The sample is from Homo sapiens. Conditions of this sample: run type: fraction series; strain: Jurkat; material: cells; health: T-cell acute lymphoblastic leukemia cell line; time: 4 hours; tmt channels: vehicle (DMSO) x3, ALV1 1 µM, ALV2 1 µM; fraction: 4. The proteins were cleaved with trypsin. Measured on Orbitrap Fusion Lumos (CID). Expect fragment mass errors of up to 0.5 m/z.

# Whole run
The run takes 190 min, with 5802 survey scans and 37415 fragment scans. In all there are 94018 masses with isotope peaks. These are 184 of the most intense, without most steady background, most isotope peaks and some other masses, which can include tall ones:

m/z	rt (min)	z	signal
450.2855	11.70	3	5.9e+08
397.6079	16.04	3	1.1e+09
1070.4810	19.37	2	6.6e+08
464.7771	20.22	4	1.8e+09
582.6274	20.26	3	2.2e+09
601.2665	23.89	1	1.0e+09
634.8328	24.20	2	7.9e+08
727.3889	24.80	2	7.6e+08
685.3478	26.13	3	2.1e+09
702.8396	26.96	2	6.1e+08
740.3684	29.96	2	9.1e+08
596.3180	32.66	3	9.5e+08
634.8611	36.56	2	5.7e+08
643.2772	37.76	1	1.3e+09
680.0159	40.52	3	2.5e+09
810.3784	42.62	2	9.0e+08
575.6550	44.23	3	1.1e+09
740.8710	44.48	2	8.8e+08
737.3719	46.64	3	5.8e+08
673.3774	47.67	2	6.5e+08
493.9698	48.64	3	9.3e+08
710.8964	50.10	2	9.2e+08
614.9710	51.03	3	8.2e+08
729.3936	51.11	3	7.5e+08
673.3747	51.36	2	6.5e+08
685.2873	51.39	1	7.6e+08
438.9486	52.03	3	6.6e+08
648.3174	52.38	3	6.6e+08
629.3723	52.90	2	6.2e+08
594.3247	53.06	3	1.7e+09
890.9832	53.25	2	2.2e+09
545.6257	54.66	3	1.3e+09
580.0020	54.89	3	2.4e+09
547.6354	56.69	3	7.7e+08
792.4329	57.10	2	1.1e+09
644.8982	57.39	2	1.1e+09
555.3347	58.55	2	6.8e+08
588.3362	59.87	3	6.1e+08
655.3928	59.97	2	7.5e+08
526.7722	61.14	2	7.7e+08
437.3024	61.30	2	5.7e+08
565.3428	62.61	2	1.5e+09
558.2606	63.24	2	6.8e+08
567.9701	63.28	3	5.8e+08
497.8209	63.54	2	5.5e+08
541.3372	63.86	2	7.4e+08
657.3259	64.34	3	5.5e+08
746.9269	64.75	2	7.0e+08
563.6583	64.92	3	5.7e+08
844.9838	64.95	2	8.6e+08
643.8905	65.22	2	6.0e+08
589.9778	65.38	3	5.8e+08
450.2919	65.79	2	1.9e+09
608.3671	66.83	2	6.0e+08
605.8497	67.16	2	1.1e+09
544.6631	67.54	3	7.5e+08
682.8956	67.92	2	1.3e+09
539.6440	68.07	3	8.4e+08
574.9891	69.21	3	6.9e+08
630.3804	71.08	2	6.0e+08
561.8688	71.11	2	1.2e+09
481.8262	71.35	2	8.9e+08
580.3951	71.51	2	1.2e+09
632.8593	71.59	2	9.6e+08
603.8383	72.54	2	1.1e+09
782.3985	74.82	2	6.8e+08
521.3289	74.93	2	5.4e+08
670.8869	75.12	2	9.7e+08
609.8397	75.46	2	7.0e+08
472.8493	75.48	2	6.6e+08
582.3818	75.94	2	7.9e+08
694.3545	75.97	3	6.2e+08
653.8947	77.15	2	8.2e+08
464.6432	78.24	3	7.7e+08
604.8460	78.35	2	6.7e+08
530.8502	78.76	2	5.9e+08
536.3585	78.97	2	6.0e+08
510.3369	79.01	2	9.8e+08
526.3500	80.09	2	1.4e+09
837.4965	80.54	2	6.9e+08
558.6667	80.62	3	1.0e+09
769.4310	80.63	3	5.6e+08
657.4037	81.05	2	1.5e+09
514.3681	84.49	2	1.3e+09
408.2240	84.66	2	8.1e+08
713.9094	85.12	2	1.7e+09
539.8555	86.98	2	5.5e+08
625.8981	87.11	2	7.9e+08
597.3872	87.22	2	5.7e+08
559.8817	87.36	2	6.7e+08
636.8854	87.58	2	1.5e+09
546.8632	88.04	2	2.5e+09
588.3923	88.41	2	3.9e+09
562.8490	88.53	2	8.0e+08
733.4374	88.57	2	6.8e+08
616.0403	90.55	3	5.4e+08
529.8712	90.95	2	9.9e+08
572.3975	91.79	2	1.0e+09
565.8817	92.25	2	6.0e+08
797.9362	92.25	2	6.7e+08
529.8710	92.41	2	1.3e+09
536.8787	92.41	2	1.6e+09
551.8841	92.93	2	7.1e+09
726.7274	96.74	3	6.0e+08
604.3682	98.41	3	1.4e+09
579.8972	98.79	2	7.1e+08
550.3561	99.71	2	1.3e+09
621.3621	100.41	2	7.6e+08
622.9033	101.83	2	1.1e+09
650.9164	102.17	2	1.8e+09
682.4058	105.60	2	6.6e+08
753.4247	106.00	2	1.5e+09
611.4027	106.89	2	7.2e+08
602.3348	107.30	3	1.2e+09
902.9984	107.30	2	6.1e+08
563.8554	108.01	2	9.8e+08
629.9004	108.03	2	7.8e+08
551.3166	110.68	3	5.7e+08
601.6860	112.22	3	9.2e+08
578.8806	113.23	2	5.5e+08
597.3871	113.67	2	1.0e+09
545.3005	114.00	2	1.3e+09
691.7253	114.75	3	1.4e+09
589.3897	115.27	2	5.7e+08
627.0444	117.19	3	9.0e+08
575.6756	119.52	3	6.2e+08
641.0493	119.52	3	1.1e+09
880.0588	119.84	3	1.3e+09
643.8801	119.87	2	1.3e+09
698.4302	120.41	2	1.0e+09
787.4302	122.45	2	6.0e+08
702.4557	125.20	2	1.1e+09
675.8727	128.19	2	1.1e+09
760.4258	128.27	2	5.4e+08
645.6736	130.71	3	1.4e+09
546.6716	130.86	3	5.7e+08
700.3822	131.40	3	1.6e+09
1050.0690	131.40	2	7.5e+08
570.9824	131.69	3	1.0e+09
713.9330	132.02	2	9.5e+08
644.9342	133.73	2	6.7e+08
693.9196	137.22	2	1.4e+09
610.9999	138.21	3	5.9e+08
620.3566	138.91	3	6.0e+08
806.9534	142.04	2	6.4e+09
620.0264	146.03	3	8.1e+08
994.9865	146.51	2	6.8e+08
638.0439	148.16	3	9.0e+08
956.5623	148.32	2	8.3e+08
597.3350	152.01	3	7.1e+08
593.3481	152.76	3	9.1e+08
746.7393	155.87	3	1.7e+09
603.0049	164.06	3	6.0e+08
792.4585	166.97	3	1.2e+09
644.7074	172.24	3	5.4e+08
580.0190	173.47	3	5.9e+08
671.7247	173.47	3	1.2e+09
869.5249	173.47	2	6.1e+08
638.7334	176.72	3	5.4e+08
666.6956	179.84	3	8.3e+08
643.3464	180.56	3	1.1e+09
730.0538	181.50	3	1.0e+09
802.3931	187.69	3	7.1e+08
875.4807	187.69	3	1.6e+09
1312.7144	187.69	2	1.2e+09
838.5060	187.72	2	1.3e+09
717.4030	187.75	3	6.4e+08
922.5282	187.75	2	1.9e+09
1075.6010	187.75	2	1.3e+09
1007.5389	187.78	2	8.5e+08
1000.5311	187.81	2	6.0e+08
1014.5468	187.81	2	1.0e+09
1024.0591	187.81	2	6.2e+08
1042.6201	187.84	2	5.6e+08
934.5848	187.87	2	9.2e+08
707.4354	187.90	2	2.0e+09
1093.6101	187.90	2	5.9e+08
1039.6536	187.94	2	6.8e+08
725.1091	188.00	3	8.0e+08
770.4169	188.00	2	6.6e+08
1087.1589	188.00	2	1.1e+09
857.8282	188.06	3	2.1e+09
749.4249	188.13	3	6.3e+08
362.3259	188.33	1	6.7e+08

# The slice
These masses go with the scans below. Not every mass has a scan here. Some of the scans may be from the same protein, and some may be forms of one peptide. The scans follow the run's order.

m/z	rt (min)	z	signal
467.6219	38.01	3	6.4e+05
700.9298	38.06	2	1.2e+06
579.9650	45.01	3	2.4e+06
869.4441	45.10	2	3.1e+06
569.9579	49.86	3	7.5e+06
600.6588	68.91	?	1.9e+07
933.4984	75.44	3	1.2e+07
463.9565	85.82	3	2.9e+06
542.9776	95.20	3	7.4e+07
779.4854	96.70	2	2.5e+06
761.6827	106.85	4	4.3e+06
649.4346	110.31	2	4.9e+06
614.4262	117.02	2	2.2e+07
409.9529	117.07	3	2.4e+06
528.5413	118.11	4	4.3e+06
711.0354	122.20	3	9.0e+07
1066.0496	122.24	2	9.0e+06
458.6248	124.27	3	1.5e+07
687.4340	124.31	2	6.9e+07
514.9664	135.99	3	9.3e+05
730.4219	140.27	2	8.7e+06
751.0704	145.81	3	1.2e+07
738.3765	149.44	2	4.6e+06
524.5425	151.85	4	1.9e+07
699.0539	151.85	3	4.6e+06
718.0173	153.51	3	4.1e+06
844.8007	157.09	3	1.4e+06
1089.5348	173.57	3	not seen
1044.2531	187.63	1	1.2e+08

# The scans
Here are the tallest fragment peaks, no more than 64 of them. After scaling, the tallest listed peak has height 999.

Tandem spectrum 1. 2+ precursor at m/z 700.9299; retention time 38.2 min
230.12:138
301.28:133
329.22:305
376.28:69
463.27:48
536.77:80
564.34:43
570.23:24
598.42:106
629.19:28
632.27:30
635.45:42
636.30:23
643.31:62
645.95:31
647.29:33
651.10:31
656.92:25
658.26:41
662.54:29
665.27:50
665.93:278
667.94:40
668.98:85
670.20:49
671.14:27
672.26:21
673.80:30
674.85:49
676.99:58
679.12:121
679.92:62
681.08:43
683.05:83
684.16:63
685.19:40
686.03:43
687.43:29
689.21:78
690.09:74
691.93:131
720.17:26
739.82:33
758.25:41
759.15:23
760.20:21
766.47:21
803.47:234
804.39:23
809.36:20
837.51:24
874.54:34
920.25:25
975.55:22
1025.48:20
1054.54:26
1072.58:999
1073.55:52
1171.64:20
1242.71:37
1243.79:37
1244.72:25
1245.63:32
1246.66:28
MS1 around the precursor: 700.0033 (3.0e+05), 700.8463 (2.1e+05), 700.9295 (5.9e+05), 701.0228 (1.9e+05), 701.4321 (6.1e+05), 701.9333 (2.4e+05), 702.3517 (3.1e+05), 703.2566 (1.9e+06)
Interpreted peaks:
376.28  y1
463.27  y2
564.34  y3
635.45  y4
803.47  y6
874.54  y7
975.55  y8
1072.58  y9
536.77  y9++
329.22  b1
598.42  b4
766.47  b6
837.51  b7
1025.48  b9
1054.54  y9-H2O
301.28  a1
691.93  parent-H2O++
636.30  y4 isotope
804.39  y6 isotope
1073.55  y9 isotope
Peptide call: (+229.16)-VPTAPAATSK(+229.16) - 90%

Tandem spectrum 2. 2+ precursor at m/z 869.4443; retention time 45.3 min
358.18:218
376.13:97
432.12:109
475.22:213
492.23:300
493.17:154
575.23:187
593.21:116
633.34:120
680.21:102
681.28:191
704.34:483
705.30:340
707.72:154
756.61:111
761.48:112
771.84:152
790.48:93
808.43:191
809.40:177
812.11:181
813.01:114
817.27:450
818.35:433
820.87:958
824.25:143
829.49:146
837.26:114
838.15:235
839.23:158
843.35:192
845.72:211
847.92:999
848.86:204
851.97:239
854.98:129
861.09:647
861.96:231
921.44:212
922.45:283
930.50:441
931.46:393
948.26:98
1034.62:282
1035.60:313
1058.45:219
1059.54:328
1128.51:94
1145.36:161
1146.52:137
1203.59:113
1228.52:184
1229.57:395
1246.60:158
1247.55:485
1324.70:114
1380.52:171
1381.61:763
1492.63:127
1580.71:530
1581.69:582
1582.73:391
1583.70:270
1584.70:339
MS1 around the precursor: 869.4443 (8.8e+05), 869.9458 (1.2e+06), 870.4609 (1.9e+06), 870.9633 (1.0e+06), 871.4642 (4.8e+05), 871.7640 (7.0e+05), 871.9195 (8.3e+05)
Interpreted peaks:
492.23  y4
593.21  y5
680.21  y6
808.43  y7
921.44  y8
1034.62  y9
1380.52  y12
358.18  b1
575.23  b3
704.34  b4
817.27  b5
930.50  b6
1058.45  b7
1246.60  b9
475.22  y4-NH3
1128.51  b8-NH3
1228.52  b9-H2O
1229.57  b9-NH3
Peptide call: (+229.16)-QGC(+57.02)EIIQSTPYGR - 99%

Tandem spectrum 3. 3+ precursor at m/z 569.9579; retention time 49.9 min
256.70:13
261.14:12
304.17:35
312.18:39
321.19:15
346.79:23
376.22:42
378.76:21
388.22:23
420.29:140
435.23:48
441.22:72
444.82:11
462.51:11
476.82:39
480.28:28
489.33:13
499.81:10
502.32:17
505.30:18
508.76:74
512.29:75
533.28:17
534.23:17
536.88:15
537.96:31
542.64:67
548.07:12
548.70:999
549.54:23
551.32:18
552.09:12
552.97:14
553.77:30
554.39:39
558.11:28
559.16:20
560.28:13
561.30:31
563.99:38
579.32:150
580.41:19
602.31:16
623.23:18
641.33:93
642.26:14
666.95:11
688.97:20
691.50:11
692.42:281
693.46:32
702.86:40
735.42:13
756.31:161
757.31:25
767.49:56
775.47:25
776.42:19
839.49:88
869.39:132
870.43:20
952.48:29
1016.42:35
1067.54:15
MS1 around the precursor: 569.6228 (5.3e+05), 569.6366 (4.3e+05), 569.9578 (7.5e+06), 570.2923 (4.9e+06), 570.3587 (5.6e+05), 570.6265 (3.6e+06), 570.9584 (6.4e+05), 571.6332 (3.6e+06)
Interpreted peaks:
304.17  y2
441.22  y3
512.29  y4
641.33  y5
756.31  y6
378.76  y6++
869.39  y7
435.23  y7++
1016.42  y8
508.76  y8++
480.28  b2
579.32  b3
692.42  b4
839.49  b5
420.29  b5++
952.48  b6
476.82  b6++
1067.54  b7
702.86  b10++
767.49  b11++
561.30  b3-H2O
580.41  b3 isotope
642.26  y5 isotope
693.46  b4 isotope
757.31  y6 isotope
870.43  y7 isotope
Peptide call: (+229.16)-YSVIM(+15.99)LDEAHER - 99%

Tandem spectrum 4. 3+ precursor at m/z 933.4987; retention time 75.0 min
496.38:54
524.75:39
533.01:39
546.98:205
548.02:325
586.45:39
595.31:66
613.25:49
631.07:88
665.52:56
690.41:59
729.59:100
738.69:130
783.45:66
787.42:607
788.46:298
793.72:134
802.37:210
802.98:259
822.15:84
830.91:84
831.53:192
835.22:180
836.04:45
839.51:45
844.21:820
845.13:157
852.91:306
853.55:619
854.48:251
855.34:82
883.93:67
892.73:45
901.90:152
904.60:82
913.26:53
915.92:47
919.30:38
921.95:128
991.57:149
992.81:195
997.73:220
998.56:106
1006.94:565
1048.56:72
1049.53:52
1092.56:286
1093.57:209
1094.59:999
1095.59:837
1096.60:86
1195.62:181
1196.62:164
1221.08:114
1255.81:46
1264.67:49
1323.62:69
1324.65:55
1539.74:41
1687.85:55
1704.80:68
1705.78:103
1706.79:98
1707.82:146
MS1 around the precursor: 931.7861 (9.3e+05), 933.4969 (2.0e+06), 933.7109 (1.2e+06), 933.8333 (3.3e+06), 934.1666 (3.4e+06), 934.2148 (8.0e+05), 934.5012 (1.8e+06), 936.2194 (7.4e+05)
Interpreted peaks:
690.41  y6
787.42  y7
1094.59  y10
548.02  y10++
1195.62  y11
1323.62  y12
904.60  y17++
783.45  b5
991.57  b7
496.38  b7++
1092.56  b8
546.98  b8++
595.31  b9++
631.07  b10++
738.69  b12++
802.37  b13++
1704.80  b14
852.91  b14++
901.90  b15++
1006.94  b17++
1221.08  b21++
729.59  b12-H2O++
1687.85  b14-NH3
844.21  b14-H2O++
997.73  b17-H2O++ or y9
788.46  y7 isotope
1093.57  b8 isotope
1095.59  y10 isotope
1196.62  y11 isotope
1324.65  y12 isotope
Peptide call: (+229.16)-PSQLQAHTPASQQTPPLPPYASPR - 99%

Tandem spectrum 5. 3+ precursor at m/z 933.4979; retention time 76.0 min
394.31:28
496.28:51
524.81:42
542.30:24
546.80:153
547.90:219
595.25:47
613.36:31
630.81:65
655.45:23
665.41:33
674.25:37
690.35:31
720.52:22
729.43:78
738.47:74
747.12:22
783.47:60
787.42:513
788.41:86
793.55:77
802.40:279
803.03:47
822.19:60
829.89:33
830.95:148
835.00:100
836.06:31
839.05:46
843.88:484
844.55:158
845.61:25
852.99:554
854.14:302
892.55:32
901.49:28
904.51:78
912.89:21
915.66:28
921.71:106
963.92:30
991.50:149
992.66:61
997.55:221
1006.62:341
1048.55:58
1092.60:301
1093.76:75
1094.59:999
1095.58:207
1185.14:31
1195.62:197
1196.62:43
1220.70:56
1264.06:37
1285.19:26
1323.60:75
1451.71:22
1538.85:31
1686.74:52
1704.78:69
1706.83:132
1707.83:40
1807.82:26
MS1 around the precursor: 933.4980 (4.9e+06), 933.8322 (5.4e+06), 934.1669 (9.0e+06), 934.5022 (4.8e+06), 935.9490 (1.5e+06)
The same precursor as scan 4. The peaks in common include scan 4's b21++, y6, y7, y10, y10++, y11, y12 and y17++.
Interpreted peaks:
690.35  y6
787.42  y7
394.31  y7++
997.55  y9
1094.59  y10
547.90  y10++
1195.62  y11
1323.60  y12
1451.71  y13
1538.85  y14
1706.83  y16
1807.82  y17
904.51  y17++
542.30  b3
655.45  b4
783.47  b5
991.50  b7
496.28  b7++
1092.60  b8
546.80  b8++
630.81  b10++
674.25  b11++
738.47  b12++
802.40  b13++
1704.78  b14
852.99  b14++
901.49  b15++
1006.62  b17++
1185.14  b20++
1220.70  b21++
1264.06  b22++
729.43  b12-H2O++
793.55  b13-H2O++
843.88  b14-H2O++
892.55  b15-H2O++
788.41  y7 isotope
992.66  b7 isotope
1093.76  b8 isotope
1095.58  y10 isotope
1196.62  y11 isotope
1707.83  y16 isotope
Peptide call: (+229.16)-PSQLQAHTPASQQTPPLPPYASPR - 99%

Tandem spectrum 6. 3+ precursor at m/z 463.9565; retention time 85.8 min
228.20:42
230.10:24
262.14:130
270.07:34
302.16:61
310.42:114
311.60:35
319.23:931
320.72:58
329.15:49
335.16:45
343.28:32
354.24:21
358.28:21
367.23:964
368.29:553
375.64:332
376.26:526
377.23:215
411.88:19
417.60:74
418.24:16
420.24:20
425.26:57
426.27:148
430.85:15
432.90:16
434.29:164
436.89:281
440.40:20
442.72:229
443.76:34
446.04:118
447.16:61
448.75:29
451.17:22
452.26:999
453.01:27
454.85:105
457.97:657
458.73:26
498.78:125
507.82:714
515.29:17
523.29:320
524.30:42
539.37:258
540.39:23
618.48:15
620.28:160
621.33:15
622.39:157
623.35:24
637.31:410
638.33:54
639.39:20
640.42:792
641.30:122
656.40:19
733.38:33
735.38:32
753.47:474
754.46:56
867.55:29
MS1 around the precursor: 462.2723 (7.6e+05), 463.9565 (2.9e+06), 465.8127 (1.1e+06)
Interpreted peaks:
376.26  y1
523.29  y2
262.14  y2++
637.31  y3
319.23  y3++
375.64  y4++
426.27  y5++
343.28  b1
539.37  b3
640.42  b4
320.72  b4++
753.47  b5
867.55  b6
434.29  b6++
507.82  b7++
358.28  y1-H2O
620.28  y3-NH3
733.38  y4-NH3
622.39  b4-H2O
425.26  b6-H2O++
498.78  b7-H2O++
457.97  parent-H2O+++
540.39  b3 isotope
621.33  y3-NH3 isotope
623.35  b4-H2O isotope
638.33  y3 isotope
641.30  b4 isotope
754.46  b5 isotope
Peptide call: (+229.16)-IPVTLNM(+15.99)K(+229.16) - 99%

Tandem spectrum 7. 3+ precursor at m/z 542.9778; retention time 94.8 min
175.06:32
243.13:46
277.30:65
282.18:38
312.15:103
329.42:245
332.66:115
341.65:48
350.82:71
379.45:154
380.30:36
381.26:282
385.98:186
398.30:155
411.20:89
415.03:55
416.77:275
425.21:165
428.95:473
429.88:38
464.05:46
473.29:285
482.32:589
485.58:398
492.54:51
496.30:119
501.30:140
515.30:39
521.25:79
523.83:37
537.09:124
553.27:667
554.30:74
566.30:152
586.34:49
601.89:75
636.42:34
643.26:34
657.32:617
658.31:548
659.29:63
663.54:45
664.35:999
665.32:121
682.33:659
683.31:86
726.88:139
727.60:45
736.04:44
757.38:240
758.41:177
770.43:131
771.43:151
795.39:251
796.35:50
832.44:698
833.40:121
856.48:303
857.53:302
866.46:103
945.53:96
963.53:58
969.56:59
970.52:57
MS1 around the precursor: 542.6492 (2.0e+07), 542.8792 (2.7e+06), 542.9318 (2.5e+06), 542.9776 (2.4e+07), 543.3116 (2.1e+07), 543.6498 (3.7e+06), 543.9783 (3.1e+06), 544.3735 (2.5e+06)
Interpreted peaks:
175.06  y1
312.15  y2
425.21  y3
496.30  y4
553.27  y5
277.30  y5++
682.33  y6
341.65  y6++
795.39  y7
398.30  y7++
866.46  y8
963.53  y9
482.32  y9++
428.95  y12+++
501.30  b3
664.35  b4
381.26  b5++
832.44  b6
416.77  b6++
945.53  b7
566.30  b9++
601.89  b10++
726.88  b12++
332.66  y6-H2O++ or b4++
473.29  a3 or b7++
537.09  parent-H2O+++
554.30  y5 isotope
665.32  b4 isotope
683.31  y6 isotope
796.35  y7 isotope
833.40  b6 isotope
Peptide call: (+229.16)-LSAYPALEGALHR - 99%

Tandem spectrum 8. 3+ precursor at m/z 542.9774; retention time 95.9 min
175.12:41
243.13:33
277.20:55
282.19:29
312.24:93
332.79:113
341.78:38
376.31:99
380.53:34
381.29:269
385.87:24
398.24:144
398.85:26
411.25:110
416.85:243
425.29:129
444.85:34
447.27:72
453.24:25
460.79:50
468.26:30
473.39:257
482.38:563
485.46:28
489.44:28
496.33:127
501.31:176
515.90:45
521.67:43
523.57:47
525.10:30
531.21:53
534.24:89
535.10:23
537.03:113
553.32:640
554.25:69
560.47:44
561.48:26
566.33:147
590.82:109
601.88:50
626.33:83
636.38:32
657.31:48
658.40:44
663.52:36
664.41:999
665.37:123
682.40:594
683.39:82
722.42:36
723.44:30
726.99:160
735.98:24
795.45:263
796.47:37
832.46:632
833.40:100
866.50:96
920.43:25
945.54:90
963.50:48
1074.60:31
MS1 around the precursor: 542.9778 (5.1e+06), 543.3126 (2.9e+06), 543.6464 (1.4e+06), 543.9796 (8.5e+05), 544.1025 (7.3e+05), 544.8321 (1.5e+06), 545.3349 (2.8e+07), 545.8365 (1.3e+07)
Same precursor as scan 7. Shared peaks include scan 7's y5++, y6, y6++, y7, y7++, y8, y9 and y9++.
Interpreted peaks:
175.12  y1
312.24  y2
425.29  y3
496.33  y4
553.32  y5
277.20  y5++
682.40  y6
341.78  y6++
795.45  y7
398.24  y7++
866.50  y8
963.50  y9
482.38  y9++
376.31  y10+++
501.31  b3
664.41  b4
381.29  b5++
832.46  b6
416.85  b6++
945.54  b7
1074.60  b8
566.33  b9++
601.88  b10++
726.99  b12++
636.38  a4
332.79  y6-H2O++ or b4++
537.03  parent-H2O+++
554.25  y5 isotope
665.37  b4 isotope
683.39  y6 isotope
796.47  y7 isotope
833.40  b6 isotope
Peptide call: (+229.16)-LSAYPALEGALHR - 99%

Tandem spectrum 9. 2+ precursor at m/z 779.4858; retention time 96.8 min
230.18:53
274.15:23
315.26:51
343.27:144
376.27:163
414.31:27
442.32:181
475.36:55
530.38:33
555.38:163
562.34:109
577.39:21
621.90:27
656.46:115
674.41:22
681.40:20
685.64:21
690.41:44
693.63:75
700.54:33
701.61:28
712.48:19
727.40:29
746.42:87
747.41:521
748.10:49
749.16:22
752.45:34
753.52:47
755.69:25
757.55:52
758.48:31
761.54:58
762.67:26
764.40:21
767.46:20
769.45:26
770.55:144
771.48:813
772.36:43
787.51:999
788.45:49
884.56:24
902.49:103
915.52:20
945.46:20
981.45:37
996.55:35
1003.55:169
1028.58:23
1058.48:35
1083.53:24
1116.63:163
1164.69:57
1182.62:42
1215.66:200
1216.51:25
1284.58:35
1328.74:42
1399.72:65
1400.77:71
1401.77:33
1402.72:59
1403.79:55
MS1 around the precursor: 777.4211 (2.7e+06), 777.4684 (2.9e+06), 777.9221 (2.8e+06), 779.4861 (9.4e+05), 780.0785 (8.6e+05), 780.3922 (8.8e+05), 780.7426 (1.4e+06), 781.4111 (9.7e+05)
Interpreted peaks:
376.27  y1
475.36  y2
562.34  y3
690.41  y4
787.51  y5
902.49  y6
1003.55  y7
1116.63  y8
1215.66  y9
343.27  b1
442.32  b2
555.38  b3
656.46  b4
771.48  b5
996.55  b7
1083.53  b8
1182.62  b9
769.45  y5-H2O
884.56  y6-H2O
753.52  b5-H2O
1164.69  b9-H2O
315.26  a1
414.31  a2
770.55  parent-H2O++
772.36  b5 isotope
788.45  y5 isotope
1216.51  y9 isotope
Peptide call: (+229.16)-IVLTDPQSVK(+229.16) - 99%

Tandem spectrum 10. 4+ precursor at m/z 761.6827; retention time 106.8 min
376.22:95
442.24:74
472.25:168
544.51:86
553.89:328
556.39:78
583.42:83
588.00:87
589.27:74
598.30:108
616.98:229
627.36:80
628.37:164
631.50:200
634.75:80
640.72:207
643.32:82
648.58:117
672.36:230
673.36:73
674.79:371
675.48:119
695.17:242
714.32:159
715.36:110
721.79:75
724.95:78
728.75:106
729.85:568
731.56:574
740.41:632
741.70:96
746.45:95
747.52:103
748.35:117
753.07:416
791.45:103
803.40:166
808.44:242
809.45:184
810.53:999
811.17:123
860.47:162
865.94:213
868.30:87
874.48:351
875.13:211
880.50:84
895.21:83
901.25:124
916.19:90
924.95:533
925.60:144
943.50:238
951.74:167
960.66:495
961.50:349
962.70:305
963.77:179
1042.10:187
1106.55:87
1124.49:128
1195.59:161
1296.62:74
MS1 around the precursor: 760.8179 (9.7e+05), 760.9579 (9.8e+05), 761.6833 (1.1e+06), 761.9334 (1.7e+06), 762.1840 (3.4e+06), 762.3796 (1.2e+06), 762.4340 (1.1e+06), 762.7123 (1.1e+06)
Interpreted peaks:
376.22  y1
544.51  y5++
588.00  y6++
631.50  y7++
674.79  y8++
731.56  y9++
810.53  y11++
874.48  y12++
924.95  y13++
960.66  y14++
1042.10  y15++
695.17  y15+++
868.30  y20+++
442.24  b2
672.36  b4
803.40  b5
860.47  b6
1124.49  b8
1195.59  b9
1296.62  b10
943.50  b7-H2O
1106.55  b8-H2O
747.52  b12-H2O++
673.36  b4 isotope
Peptide call: (+229.16)-LVTEMGTYATQSALSSSRPTK(+229.16)K(+229.16) - 99%

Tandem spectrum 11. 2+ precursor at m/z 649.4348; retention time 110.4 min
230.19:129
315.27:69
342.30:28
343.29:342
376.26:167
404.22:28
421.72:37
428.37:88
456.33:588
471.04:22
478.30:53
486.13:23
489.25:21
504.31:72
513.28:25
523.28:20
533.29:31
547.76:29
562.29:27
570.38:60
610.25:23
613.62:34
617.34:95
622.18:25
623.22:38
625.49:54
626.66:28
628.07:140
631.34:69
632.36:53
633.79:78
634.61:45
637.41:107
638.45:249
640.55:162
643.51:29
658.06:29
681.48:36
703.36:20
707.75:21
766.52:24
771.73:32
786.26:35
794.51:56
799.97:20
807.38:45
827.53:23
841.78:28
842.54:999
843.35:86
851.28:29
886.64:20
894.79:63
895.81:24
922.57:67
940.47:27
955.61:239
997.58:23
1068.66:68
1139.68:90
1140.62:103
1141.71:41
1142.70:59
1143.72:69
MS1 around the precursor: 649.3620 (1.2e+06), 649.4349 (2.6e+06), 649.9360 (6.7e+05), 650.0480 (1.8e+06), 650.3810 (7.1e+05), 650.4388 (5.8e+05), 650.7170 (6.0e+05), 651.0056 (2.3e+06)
Interpreted peaks:
376.26  y1
504.31  y2
617.34  y3
842.54  y5
421.72  y5++
955.61  y6
478.30  y6++
343.29  b1
456.33  b2
681.48  b4
794.51  b5
922.57  b6
315.27  a1
428.37  a2
766.52  a5
640.55  parent-H2O++
843.35  y5 isotope
Peptide call: (+229.16)-LLPQLQK(+229.16) - 85%

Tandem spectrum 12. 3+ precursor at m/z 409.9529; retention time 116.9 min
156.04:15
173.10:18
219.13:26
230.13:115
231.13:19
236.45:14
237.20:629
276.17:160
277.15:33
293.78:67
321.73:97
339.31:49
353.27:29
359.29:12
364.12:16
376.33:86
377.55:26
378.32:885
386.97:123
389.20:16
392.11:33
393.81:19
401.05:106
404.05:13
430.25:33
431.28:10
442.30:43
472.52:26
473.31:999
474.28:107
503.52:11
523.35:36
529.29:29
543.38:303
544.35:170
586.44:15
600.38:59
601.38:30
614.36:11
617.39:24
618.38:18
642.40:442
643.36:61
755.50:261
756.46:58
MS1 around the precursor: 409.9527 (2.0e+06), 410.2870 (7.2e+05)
Interpreted peaks:
376.33  y1
473.31  y2
237.20  y2++
293.78  y3++
442.30  b2
529.29  b3
642.40  b4
321.73  b4++
755.50  b5
378.32  b5++
474.28  y2 isotope
643.36  b4 isotope
756.46  b5 isotope
Peptide call: (+229.16)-VISLLPK(+229.16) - 85%; alternatively (+229.16)-VVTIIPK(+229.16) - 10%
More than one peptide fits the precursor and some of the fragments.

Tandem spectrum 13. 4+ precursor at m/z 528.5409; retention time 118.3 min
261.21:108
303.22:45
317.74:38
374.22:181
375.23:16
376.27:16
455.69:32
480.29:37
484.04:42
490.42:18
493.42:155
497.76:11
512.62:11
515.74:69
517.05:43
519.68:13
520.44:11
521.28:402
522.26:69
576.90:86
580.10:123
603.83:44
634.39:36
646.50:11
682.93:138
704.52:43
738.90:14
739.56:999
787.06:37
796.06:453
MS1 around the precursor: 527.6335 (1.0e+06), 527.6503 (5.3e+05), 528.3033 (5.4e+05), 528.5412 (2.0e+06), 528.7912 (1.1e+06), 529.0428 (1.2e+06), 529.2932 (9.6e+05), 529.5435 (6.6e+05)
Interpreted peaks:
303.22  y2
374.22  y3
521.28  y4
261.21  y4++
634.39  y5
317.74  y5++
480.29  y8++
576.90  b7++
682.93  b9++
739.56  b10++
493.42  b10+++
796.06  b11++
580.10  b12+++
603.83  b13+++
787.06  b11-H2O++
375.23  y3 isotope
522.26  y4 isotope
Peptide call: (+229.16)-QIM(+15.99)HHFIPDLLFAQR - 99%

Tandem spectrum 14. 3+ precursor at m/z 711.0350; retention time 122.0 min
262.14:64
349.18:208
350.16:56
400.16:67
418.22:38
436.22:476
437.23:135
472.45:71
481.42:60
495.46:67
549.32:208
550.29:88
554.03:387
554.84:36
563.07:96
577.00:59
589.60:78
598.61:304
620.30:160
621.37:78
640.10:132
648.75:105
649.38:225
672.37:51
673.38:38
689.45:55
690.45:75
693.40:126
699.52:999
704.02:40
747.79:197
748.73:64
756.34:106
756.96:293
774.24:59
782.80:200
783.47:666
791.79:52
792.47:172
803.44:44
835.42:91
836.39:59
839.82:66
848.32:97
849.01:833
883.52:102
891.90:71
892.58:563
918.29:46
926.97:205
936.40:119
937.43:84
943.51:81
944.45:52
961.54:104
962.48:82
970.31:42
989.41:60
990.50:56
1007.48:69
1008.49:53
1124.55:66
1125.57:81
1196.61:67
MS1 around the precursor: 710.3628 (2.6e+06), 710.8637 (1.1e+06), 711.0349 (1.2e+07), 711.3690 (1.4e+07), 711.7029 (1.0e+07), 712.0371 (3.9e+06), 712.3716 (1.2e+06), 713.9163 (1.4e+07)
Against scan 10, the neutral mass is about 912.62 Da lighter. Recurring here: scan 10's b4, b5 and b8.
Interpreted peaks:
262.14  y2
349.18  y3
436.22  y4
549.32  y5
620.30  y6
835.42  y8
936.40  y9
1007.48  y10
672.37  b4
803.44  b5
961.54  b7
1124.55  b8
598.61  b9++
648.75  b10++
756.34  b12++
848.32  b14++
891.90  b15++
689.45  y7-H2O
943.51  b7-H2O
640.10  b10-H2O++
704.02  b11-H2O++
926.97  b16-H2O++ or b16-NH3++
350.16  y3 isotope
437.23  y4 isotope
550.29  y5 isotope
621.37  y6 isotope
937.43  y9 isotope
944.45  b7-H2O isotope
1008.49  y10 isotope
Peptide call: (+229.16)-LVTEMGTYATQSALSSSR - 99%

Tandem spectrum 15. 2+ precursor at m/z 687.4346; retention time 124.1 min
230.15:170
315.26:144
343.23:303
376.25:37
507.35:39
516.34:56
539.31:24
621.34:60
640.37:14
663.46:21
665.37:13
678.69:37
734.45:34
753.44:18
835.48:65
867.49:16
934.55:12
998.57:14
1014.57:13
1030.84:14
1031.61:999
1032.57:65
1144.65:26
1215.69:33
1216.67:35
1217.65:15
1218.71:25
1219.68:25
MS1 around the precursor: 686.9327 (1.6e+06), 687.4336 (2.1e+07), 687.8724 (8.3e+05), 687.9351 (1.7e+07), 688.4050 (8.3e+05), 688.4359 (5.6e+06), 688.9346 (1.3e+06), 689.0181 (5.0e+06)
Relative to scan 6, this peptide measures about 15.99 Da lighter. Recurring here: that scan's b1, b3, b4, b5, b6 and y1. Shifted by that mass: scan 6's y2 to 507.35, y3 to 621.34.
Interpreted peaks:
376.25  y1
507.35  y2
621.34  y3
734.45  y4
835.48  y5
934.55  y6
1031.61  y7
516.34  y7++
343.23  b1
539.31  b3
640.37  b4
753.44  b5
867.49  b6
998.57  b7
1014.57  y7-NH3
315.26  a1
1032.57  y7 isotope
Peptide call: (+229.16)-IPVTLNMK(+229.16) - 99%

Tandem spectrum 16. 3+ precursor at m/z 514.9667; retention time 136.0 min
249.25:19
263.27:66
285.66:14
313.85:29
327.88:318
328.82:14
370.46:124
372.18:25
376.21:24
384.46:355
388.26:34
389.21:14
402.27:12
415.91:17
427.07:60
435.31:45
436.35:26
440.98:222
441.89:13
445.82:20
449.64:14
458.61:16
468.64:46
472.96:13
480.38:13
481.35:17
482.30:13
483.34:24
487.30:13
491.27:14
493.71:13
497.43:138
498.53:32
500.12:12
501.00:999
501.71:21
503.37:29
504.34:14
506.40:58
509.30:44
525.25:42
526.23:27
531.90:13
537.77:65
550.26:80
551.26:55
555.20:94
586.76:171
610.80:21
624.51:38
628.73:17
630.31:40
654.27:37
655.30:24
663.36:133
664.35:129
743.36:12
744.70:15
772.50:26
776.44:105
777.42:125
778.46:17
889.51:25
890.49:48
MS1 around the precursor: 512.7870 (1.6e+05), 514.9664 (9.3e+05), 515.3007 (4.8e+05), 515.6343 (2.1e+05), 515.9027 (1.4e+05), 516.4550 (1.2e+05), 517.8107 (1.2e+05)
Interpreted peaks:
435.31  y3
550.26  y4
663.36  y5
776.44  y6
889.51  y7
388.26  b2
525.25  b3
263.27  b3++
654.27  b4
327.88  b4++
384.46  b5++
440.98  b6++
497.43  b7++
555.20  b8++
501.00  y8-H2O++
Peptide call: (+229.16)-SAHEIILDFIR - 99%

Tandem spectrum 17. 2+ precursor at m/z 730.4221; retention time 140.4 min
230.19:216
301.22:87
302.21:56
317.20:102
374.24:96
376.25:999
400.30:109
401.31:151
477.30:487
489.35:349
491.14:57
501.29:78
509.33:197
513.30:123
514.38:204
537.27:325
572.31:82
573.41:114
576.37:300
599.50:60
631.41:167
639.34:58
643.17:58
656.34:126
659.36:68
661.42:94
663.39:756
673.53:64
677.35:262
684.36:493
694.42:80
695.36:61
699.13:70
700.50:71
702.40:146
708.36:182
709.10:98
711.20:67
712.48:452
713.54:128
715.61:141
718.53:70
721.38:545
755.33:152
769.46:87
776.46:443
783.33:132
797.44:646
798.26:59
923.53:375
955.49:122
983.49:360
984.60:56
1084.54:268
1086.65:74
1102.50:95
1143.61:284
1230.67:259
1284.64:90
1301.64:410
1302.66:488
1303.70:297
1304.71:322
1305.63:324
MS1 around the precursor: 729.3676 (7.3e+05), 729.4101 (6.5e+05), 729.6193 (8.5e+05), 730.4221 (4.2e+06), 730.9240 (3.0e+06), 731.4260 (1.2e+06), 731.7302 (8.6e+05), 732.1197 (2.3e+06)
Interpreted peaks:
376.25  y1
477.30  y2
663.39  y3
776.46  y4
923.53  y5
1086.65  y6
1143.61  y7
572.31  y7++
317.20  b1
374.24  b2
537.27  b3
684.36  b4
797.44  b5
983.49  b6
1084.54  b7
509.33  a3
656.34  a4
769.46  a5
955.49  a6
721.38  parent-H2O++
798.26  b5 isotope
984.60  b6 isotope
Peptide call: (+229.16)-SGYFLWTK(+229.16) - 99%

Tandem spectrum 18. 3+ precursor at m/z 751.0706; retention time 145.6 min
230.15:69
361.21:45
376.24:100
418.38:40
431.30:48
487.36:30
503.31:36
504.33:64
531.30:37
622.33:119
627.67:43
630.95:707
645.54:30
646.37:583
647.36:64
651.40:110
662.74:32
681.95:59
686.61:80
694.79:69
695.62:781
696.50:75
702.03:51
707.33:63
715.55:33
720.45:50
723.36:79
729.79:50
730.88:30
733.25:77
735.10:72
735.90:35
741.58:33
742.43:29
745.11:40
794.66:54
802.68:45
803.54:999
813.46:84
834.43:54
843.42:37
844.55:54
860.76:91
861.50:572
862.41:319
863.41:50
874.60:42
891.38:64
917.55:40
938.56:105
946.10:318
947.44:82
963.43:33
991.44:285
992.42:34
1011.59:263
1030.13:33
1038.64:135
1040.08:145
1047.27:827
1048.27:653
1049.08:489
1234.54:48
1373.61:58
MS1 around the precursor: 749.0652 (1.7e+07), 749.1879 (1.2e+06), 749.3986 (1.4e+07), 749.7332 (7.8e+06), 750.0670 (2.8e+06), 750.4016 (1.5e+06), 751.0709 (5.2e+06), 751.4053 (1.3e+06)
Interpreted peaks:
376.24  y1
504.33  y2
651.40  y3
861.50  y5
431.30  y5++
630.95  y8++
803.54  y11++
860.76  y12++
917.55  y13++
946.10  y14++
361.21  b1
531.30  b3
646.37  b4
733.25  b5
991.44  b7
1234.54  b9
874.60  b13++
938.56  b14++
1373.61  b10-NH3
503.31  a3
834.43  a6
622.33  y8-NH3++ or y8-H2O++
695.62  y9++ or b10++
647.36  b4 isotope
992.42  b7 isotope
Peptide call: (+229.16)-MGLDSEEGWRPLFQK(+229.16) - 99%

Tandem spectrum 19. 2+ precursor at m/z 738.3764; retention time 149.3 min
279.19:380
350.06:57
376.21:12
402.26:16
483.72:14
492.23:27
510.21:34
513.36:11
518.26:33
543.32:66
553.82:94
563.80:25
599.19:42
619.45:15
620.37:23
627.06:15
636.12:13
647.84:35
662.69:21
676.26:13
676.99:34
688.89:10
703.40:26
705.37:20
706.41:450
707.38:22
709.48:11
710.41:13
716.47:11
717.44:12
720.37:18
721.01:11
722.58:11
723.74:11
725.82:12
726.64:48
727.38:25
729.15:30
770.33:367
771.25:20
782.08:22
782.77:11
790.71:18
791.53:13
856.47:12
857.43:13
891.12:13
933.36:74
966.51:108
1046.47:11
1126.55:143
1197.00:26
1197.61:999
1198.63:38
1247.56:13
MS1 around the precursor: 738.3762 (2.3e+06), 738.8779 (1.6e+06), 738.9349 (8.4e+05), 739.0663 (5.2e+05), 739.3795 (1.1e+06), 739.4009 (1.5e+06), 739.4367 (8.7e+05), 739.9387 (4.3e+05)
Interpreted peaks:
279.19  y2
350.06  y3
510.21  y4
770.33  y6
933.36  y7
543.32  b3
706.41  b4
966.51  b6
1126.55  b7
1197.61  b8
492.23  y4-H2O
707.38  b4 isotope
771.25  y6 isotope
1198.63  b8 isotope
Peptide call: (+229.16)-TVLYPYC(+57.02)APY - 99%

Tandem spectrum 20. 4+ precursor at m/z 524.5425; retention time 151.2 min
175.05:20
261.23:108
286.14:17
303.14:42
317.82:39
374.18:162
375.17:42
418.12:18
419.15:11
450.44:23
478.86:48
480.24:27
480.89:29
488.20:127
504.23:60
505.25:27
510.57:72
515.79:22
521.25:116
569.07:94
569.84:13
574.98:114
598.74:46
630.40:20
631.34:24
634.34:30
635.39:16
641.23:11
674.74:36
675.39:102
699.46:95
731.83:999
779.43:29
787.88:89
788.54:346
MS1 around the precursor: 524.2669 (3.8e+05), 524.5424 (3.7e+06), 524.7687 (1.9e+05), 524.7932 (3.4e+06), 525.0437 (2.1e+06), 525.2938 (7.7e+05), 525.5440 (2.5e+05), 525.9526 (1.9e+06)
Compared with scan 13, the neutral mass is about 15.99 Da lighter. Shared peaks include that scan's y2, y3, y4, y4++, y5, y5++ and y8++. Shifted by that mass, divided by the ion's charge: that scan's b7++ to 569.07, b9++ to 674.74, b10++ to 731.83, b10+++ to 488.20, b11++ to 787.88.
Interpreted peaks:
175.05  y1
303.14  y2
374.18  y3
521.25  y4
261.23  y4++
634.34  y5
317.82  y5++
480.24  y8++
569.07  b7++
674.74  b9++
731.83  b10++
488.20  b10+++
787.88  b11++
574.98  b12+++
504.23  y4-NH3
375.17  y3 isotope
505.25  y4-NH3 isotope
635.39  y5 isotope
Peptide call: (+229.16)-QIMHHFIPDLLFAQR - 99%

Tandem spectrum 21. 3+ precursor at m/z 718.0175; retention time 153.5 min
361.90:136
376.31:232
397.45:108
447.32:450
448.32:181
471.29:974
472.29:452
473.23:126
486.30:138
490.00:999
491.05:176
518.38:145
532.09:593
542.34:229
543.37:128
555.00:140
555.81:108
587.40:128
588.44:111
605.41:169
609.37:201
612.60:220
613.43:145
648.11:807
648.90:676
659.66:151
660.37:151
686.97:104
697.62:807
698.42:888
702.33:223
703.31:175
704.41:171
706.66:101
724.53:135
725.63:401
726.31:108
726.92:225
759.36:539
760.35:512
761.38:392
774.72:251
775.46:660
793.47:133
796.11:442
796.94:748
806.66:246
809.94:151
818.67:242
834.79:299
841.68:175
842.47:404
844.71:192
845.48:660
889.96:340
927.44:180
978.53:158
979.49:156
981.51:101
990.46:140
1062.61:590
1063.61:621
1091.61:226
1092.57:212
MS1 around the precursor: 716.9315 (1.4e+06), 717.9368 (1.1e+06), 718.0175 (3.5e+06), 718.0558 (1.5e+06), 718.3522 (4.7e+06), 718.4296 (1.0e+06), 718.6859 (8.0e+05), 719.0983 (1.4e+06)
Interpreted peaks:
471.29  y4
542.34  y5
702.33  y6
759.36  y7
587.40  y11++
612.60  b8++
648.11  b9++
697.62  b10++
841.68  b13++
889.96  b14++
796.94  b12-H2O++
Peptide call: (+229.16)-C(+57.02)SLEFLEDAVGC(+57.02)APAQR - 90%

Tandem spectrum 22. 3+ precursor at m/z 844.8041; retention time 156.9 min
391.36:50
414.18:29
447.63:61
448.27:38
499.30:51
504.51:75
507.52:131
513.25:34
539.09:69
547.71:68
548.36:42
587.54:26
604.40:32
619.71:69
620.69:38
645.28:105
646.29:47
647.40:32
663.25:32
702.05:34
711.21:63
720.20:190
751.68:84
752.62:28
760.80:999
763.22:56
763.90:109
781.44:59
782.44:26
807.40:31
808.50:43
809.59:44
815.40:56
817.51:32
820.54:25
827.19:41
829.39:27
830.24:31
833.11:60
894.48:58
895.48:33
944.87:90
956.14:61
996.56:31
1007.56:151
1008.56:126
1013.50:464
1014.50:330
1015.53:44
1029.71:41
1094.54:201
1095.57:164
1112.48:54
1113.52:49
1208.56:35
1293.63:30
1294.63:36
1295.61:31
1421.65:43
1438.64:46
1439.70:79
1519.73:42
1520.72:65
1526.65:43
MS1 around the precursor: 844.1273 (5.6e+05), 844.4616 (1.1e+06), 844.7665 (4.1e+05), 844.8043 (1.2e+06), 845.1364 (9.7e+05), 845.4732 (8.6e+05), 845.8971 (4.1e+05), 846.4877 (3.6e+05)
Interpreted peaks:
645.28  y6
815.40  y8
1013.50  y10
507.52  y10++
1112.48  y11
1438.64  y14
720.20  y14++
499.30  b3
781.44  b6
894.48  b7
1007.56  b8
1519.73  b13
760.80  b13++
944.87  b17++
1029.71  b19++
751.68  b13-H2O++
1094.54  b9 or y11-H2O
646.29  y6 isotope
782.44  b6 isotope
895.48  b7 isotope
1014.50  y10 isotope
Peptide call: (+229.16)-TPAPQGLLSPTQVPTGLGLDGQR - 90%

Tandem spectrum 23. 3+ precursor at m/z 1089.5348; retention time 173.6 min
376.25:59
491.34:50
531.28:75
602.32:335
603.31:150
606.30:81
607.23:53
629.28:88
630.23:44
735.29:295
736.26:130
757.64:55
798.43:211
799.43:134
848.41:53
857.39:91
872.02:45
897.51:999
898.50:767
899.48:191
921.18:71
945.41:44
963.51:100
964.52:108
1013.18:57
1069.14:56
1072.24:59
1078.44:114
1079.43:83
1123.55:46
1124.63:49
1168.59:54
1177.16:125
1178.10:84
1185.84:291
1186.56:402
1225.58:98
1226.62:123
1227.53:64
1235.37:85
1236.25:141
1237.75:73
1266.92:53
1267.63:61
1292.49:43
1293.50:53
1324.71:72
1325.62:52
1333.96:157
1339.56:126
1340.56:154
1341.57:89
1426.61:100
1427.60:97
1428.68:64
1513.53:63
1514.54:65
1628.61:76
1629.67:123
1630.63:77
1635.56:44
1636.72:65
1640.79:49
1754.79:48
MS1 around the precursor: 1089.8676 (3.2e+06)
Interpreted peaks:
376.25  y1
491.34  y2
606.30  y3
735.29  y4
848.41  y5
963.51  y6
1078.44  y7
1225.58  y8
1339.56  y9
1426.61  y10
1513.53  y11
1628.61  y12
1185.84  y19++
1235.37  y20++
531.28  b3
602.32  b4
798.43  b6
897.51  b7
1123.55  b9
921.18  b16++
964.52  b17++
945.41  y6-H2O
603.31  b4 isotope
736.26  y4 isotope
799.43  b6 isotope
1079.43  y7 isotope
1427.60  y10 isotope
1514.54  y11 isotope
Peptide call: (+229.16)-ETAAPVVPELSSDIDSSNFDDIEDDK(+229.16) - 99%

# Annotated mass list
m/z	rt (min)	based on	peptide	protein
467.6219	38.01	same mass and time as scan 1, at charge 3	(+229.16)-VPTAPAATSK(+229.16)	-
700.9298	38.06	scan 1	(+229.16)-VPTAPAATSK(+229.16)	-
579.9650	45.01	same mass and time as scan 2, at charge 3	(+229.16)-QGC(+57.02)EIIQSTPYGR	DENND4A
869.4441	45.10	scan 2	(+229.16)-QGC(+57.02)EIIQSTPYGR	DENND4A
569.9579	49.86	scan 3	(+229.16)-YSVIM(+15.99)LDEAHER	DHX35
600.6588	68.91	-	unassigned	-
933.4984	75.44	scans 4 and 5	(+229.16)-PSQLQAHTPASQQTPPLPPYASPR	SIN3A
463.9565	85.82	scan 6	(+229.16)-IPVTLNM(+15.99)K(+229.16)	LYPLA2
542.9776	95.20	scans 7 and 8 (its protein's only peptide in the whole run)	(+229.16)-LSAYPALEGALHR	CD5 (rests on one peptide)
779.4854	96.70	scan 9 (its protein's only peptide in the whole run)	(+229.16)-IVLTDPQSVK(+229.16)	MAPK6 (rests on one peptide)
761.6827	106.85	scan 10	(+229.16)-LVTEMGTYATQSALSSSRPTK(+229.16)K(+229.16)	COPB1
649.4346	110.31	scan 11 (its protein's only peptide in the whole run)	(+229.16)-LLPQLQK(+229.16)	MOCS1 (rests on one peptide)
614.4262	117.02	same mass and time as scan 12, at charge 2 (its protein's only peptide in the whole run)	(+229.16)-VISLLPK(+229.16)	PEBP4 (rests on one peptide)
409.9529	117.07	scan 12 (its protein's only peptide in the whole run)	(+229.16)-VISLLPK(+229.16)	PEBP4 (rests on one peptide)
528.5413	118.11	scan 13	(+229.16)-QIM(+15.99)HHFIPDLLFAQR	SIN3A
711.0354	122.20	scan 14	(+229.16)-LVTEMGTYATQSALSSSR	COPB1
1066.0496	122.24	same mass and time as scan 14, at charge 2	(+229.16)-LVTEMGTYATQSALSSSR	COPB1
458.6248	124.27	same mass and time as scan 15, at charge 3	(+229.16)-IPVTLNMK(+229.16)	LYPLA2
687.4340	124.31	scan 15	(+229.16)-IPVTLNMK(+229.16)	LYPLA2
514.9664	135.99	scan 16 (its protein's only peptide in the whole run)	(+229.16)-SAHEIILDFIR	SPIRE1 (rests on one peptide)
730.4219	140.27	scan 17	(+229.16)-SGYFLWTK(+229.16)	DENND4A
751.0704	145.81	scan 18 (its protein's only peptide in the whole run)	(+229.16)-MGLDSEEGWRPLFQK(+229.16)	STK11IP (rests on one peptide)
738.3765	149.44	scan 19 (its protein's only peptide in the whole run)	(+229.16)-TVLYPYC(+57.02)APY	PDE12 (rests on one peptide)
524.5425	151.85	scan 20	(+229.16)-QIMHHFIPDLLFAQR	SIN3A
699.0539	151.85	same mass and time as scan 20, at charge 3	(+229.16)-QIMHHFIPDLLFAQR	SIN3A
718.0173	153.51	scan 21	(+229.16)-C(+57.02)SLEFLEDAVGC(+57.02)APAQR	CABLES2
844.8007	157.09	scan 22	(+229.16)-TPAPQGLLSPTQVPTGLGLDGQR	CABLES2
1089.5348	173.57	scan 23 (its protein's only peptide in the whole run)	(+229.16)-ETAAPVVPELSSDIDSSNFDDIEDDK(+229.16)	ROCK2 (rests on one peptide)
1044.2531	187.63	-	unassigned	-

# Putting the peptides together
- Scans 2 and 17: 2 peptides of C-myc promoter-binding protein (DENND4A, Q7Z401). These scans cover residues 115-127 and 866-873 of its 1863 residues.
- Scans 4, 5, 13 and 20: 2 peptides of Paired amphipathic helix protein Sin3a (SIN3A, Q96ST3). These scans cover residues 253-276 and 814-828 of its 1273 residues.
- Scans 10 and 14: 2 peptides of Coatomer subunit beta (COPB1, P53618). These scans cover residues 514-535 of its 953 residues.
- Scans 21 and 22: 2 peptides of CDK5 and ABL1 enzyme substrate 2 (CABLES2, Q9BTV7). These scans cover residues 97-119 and 129-145 of its 478 residues.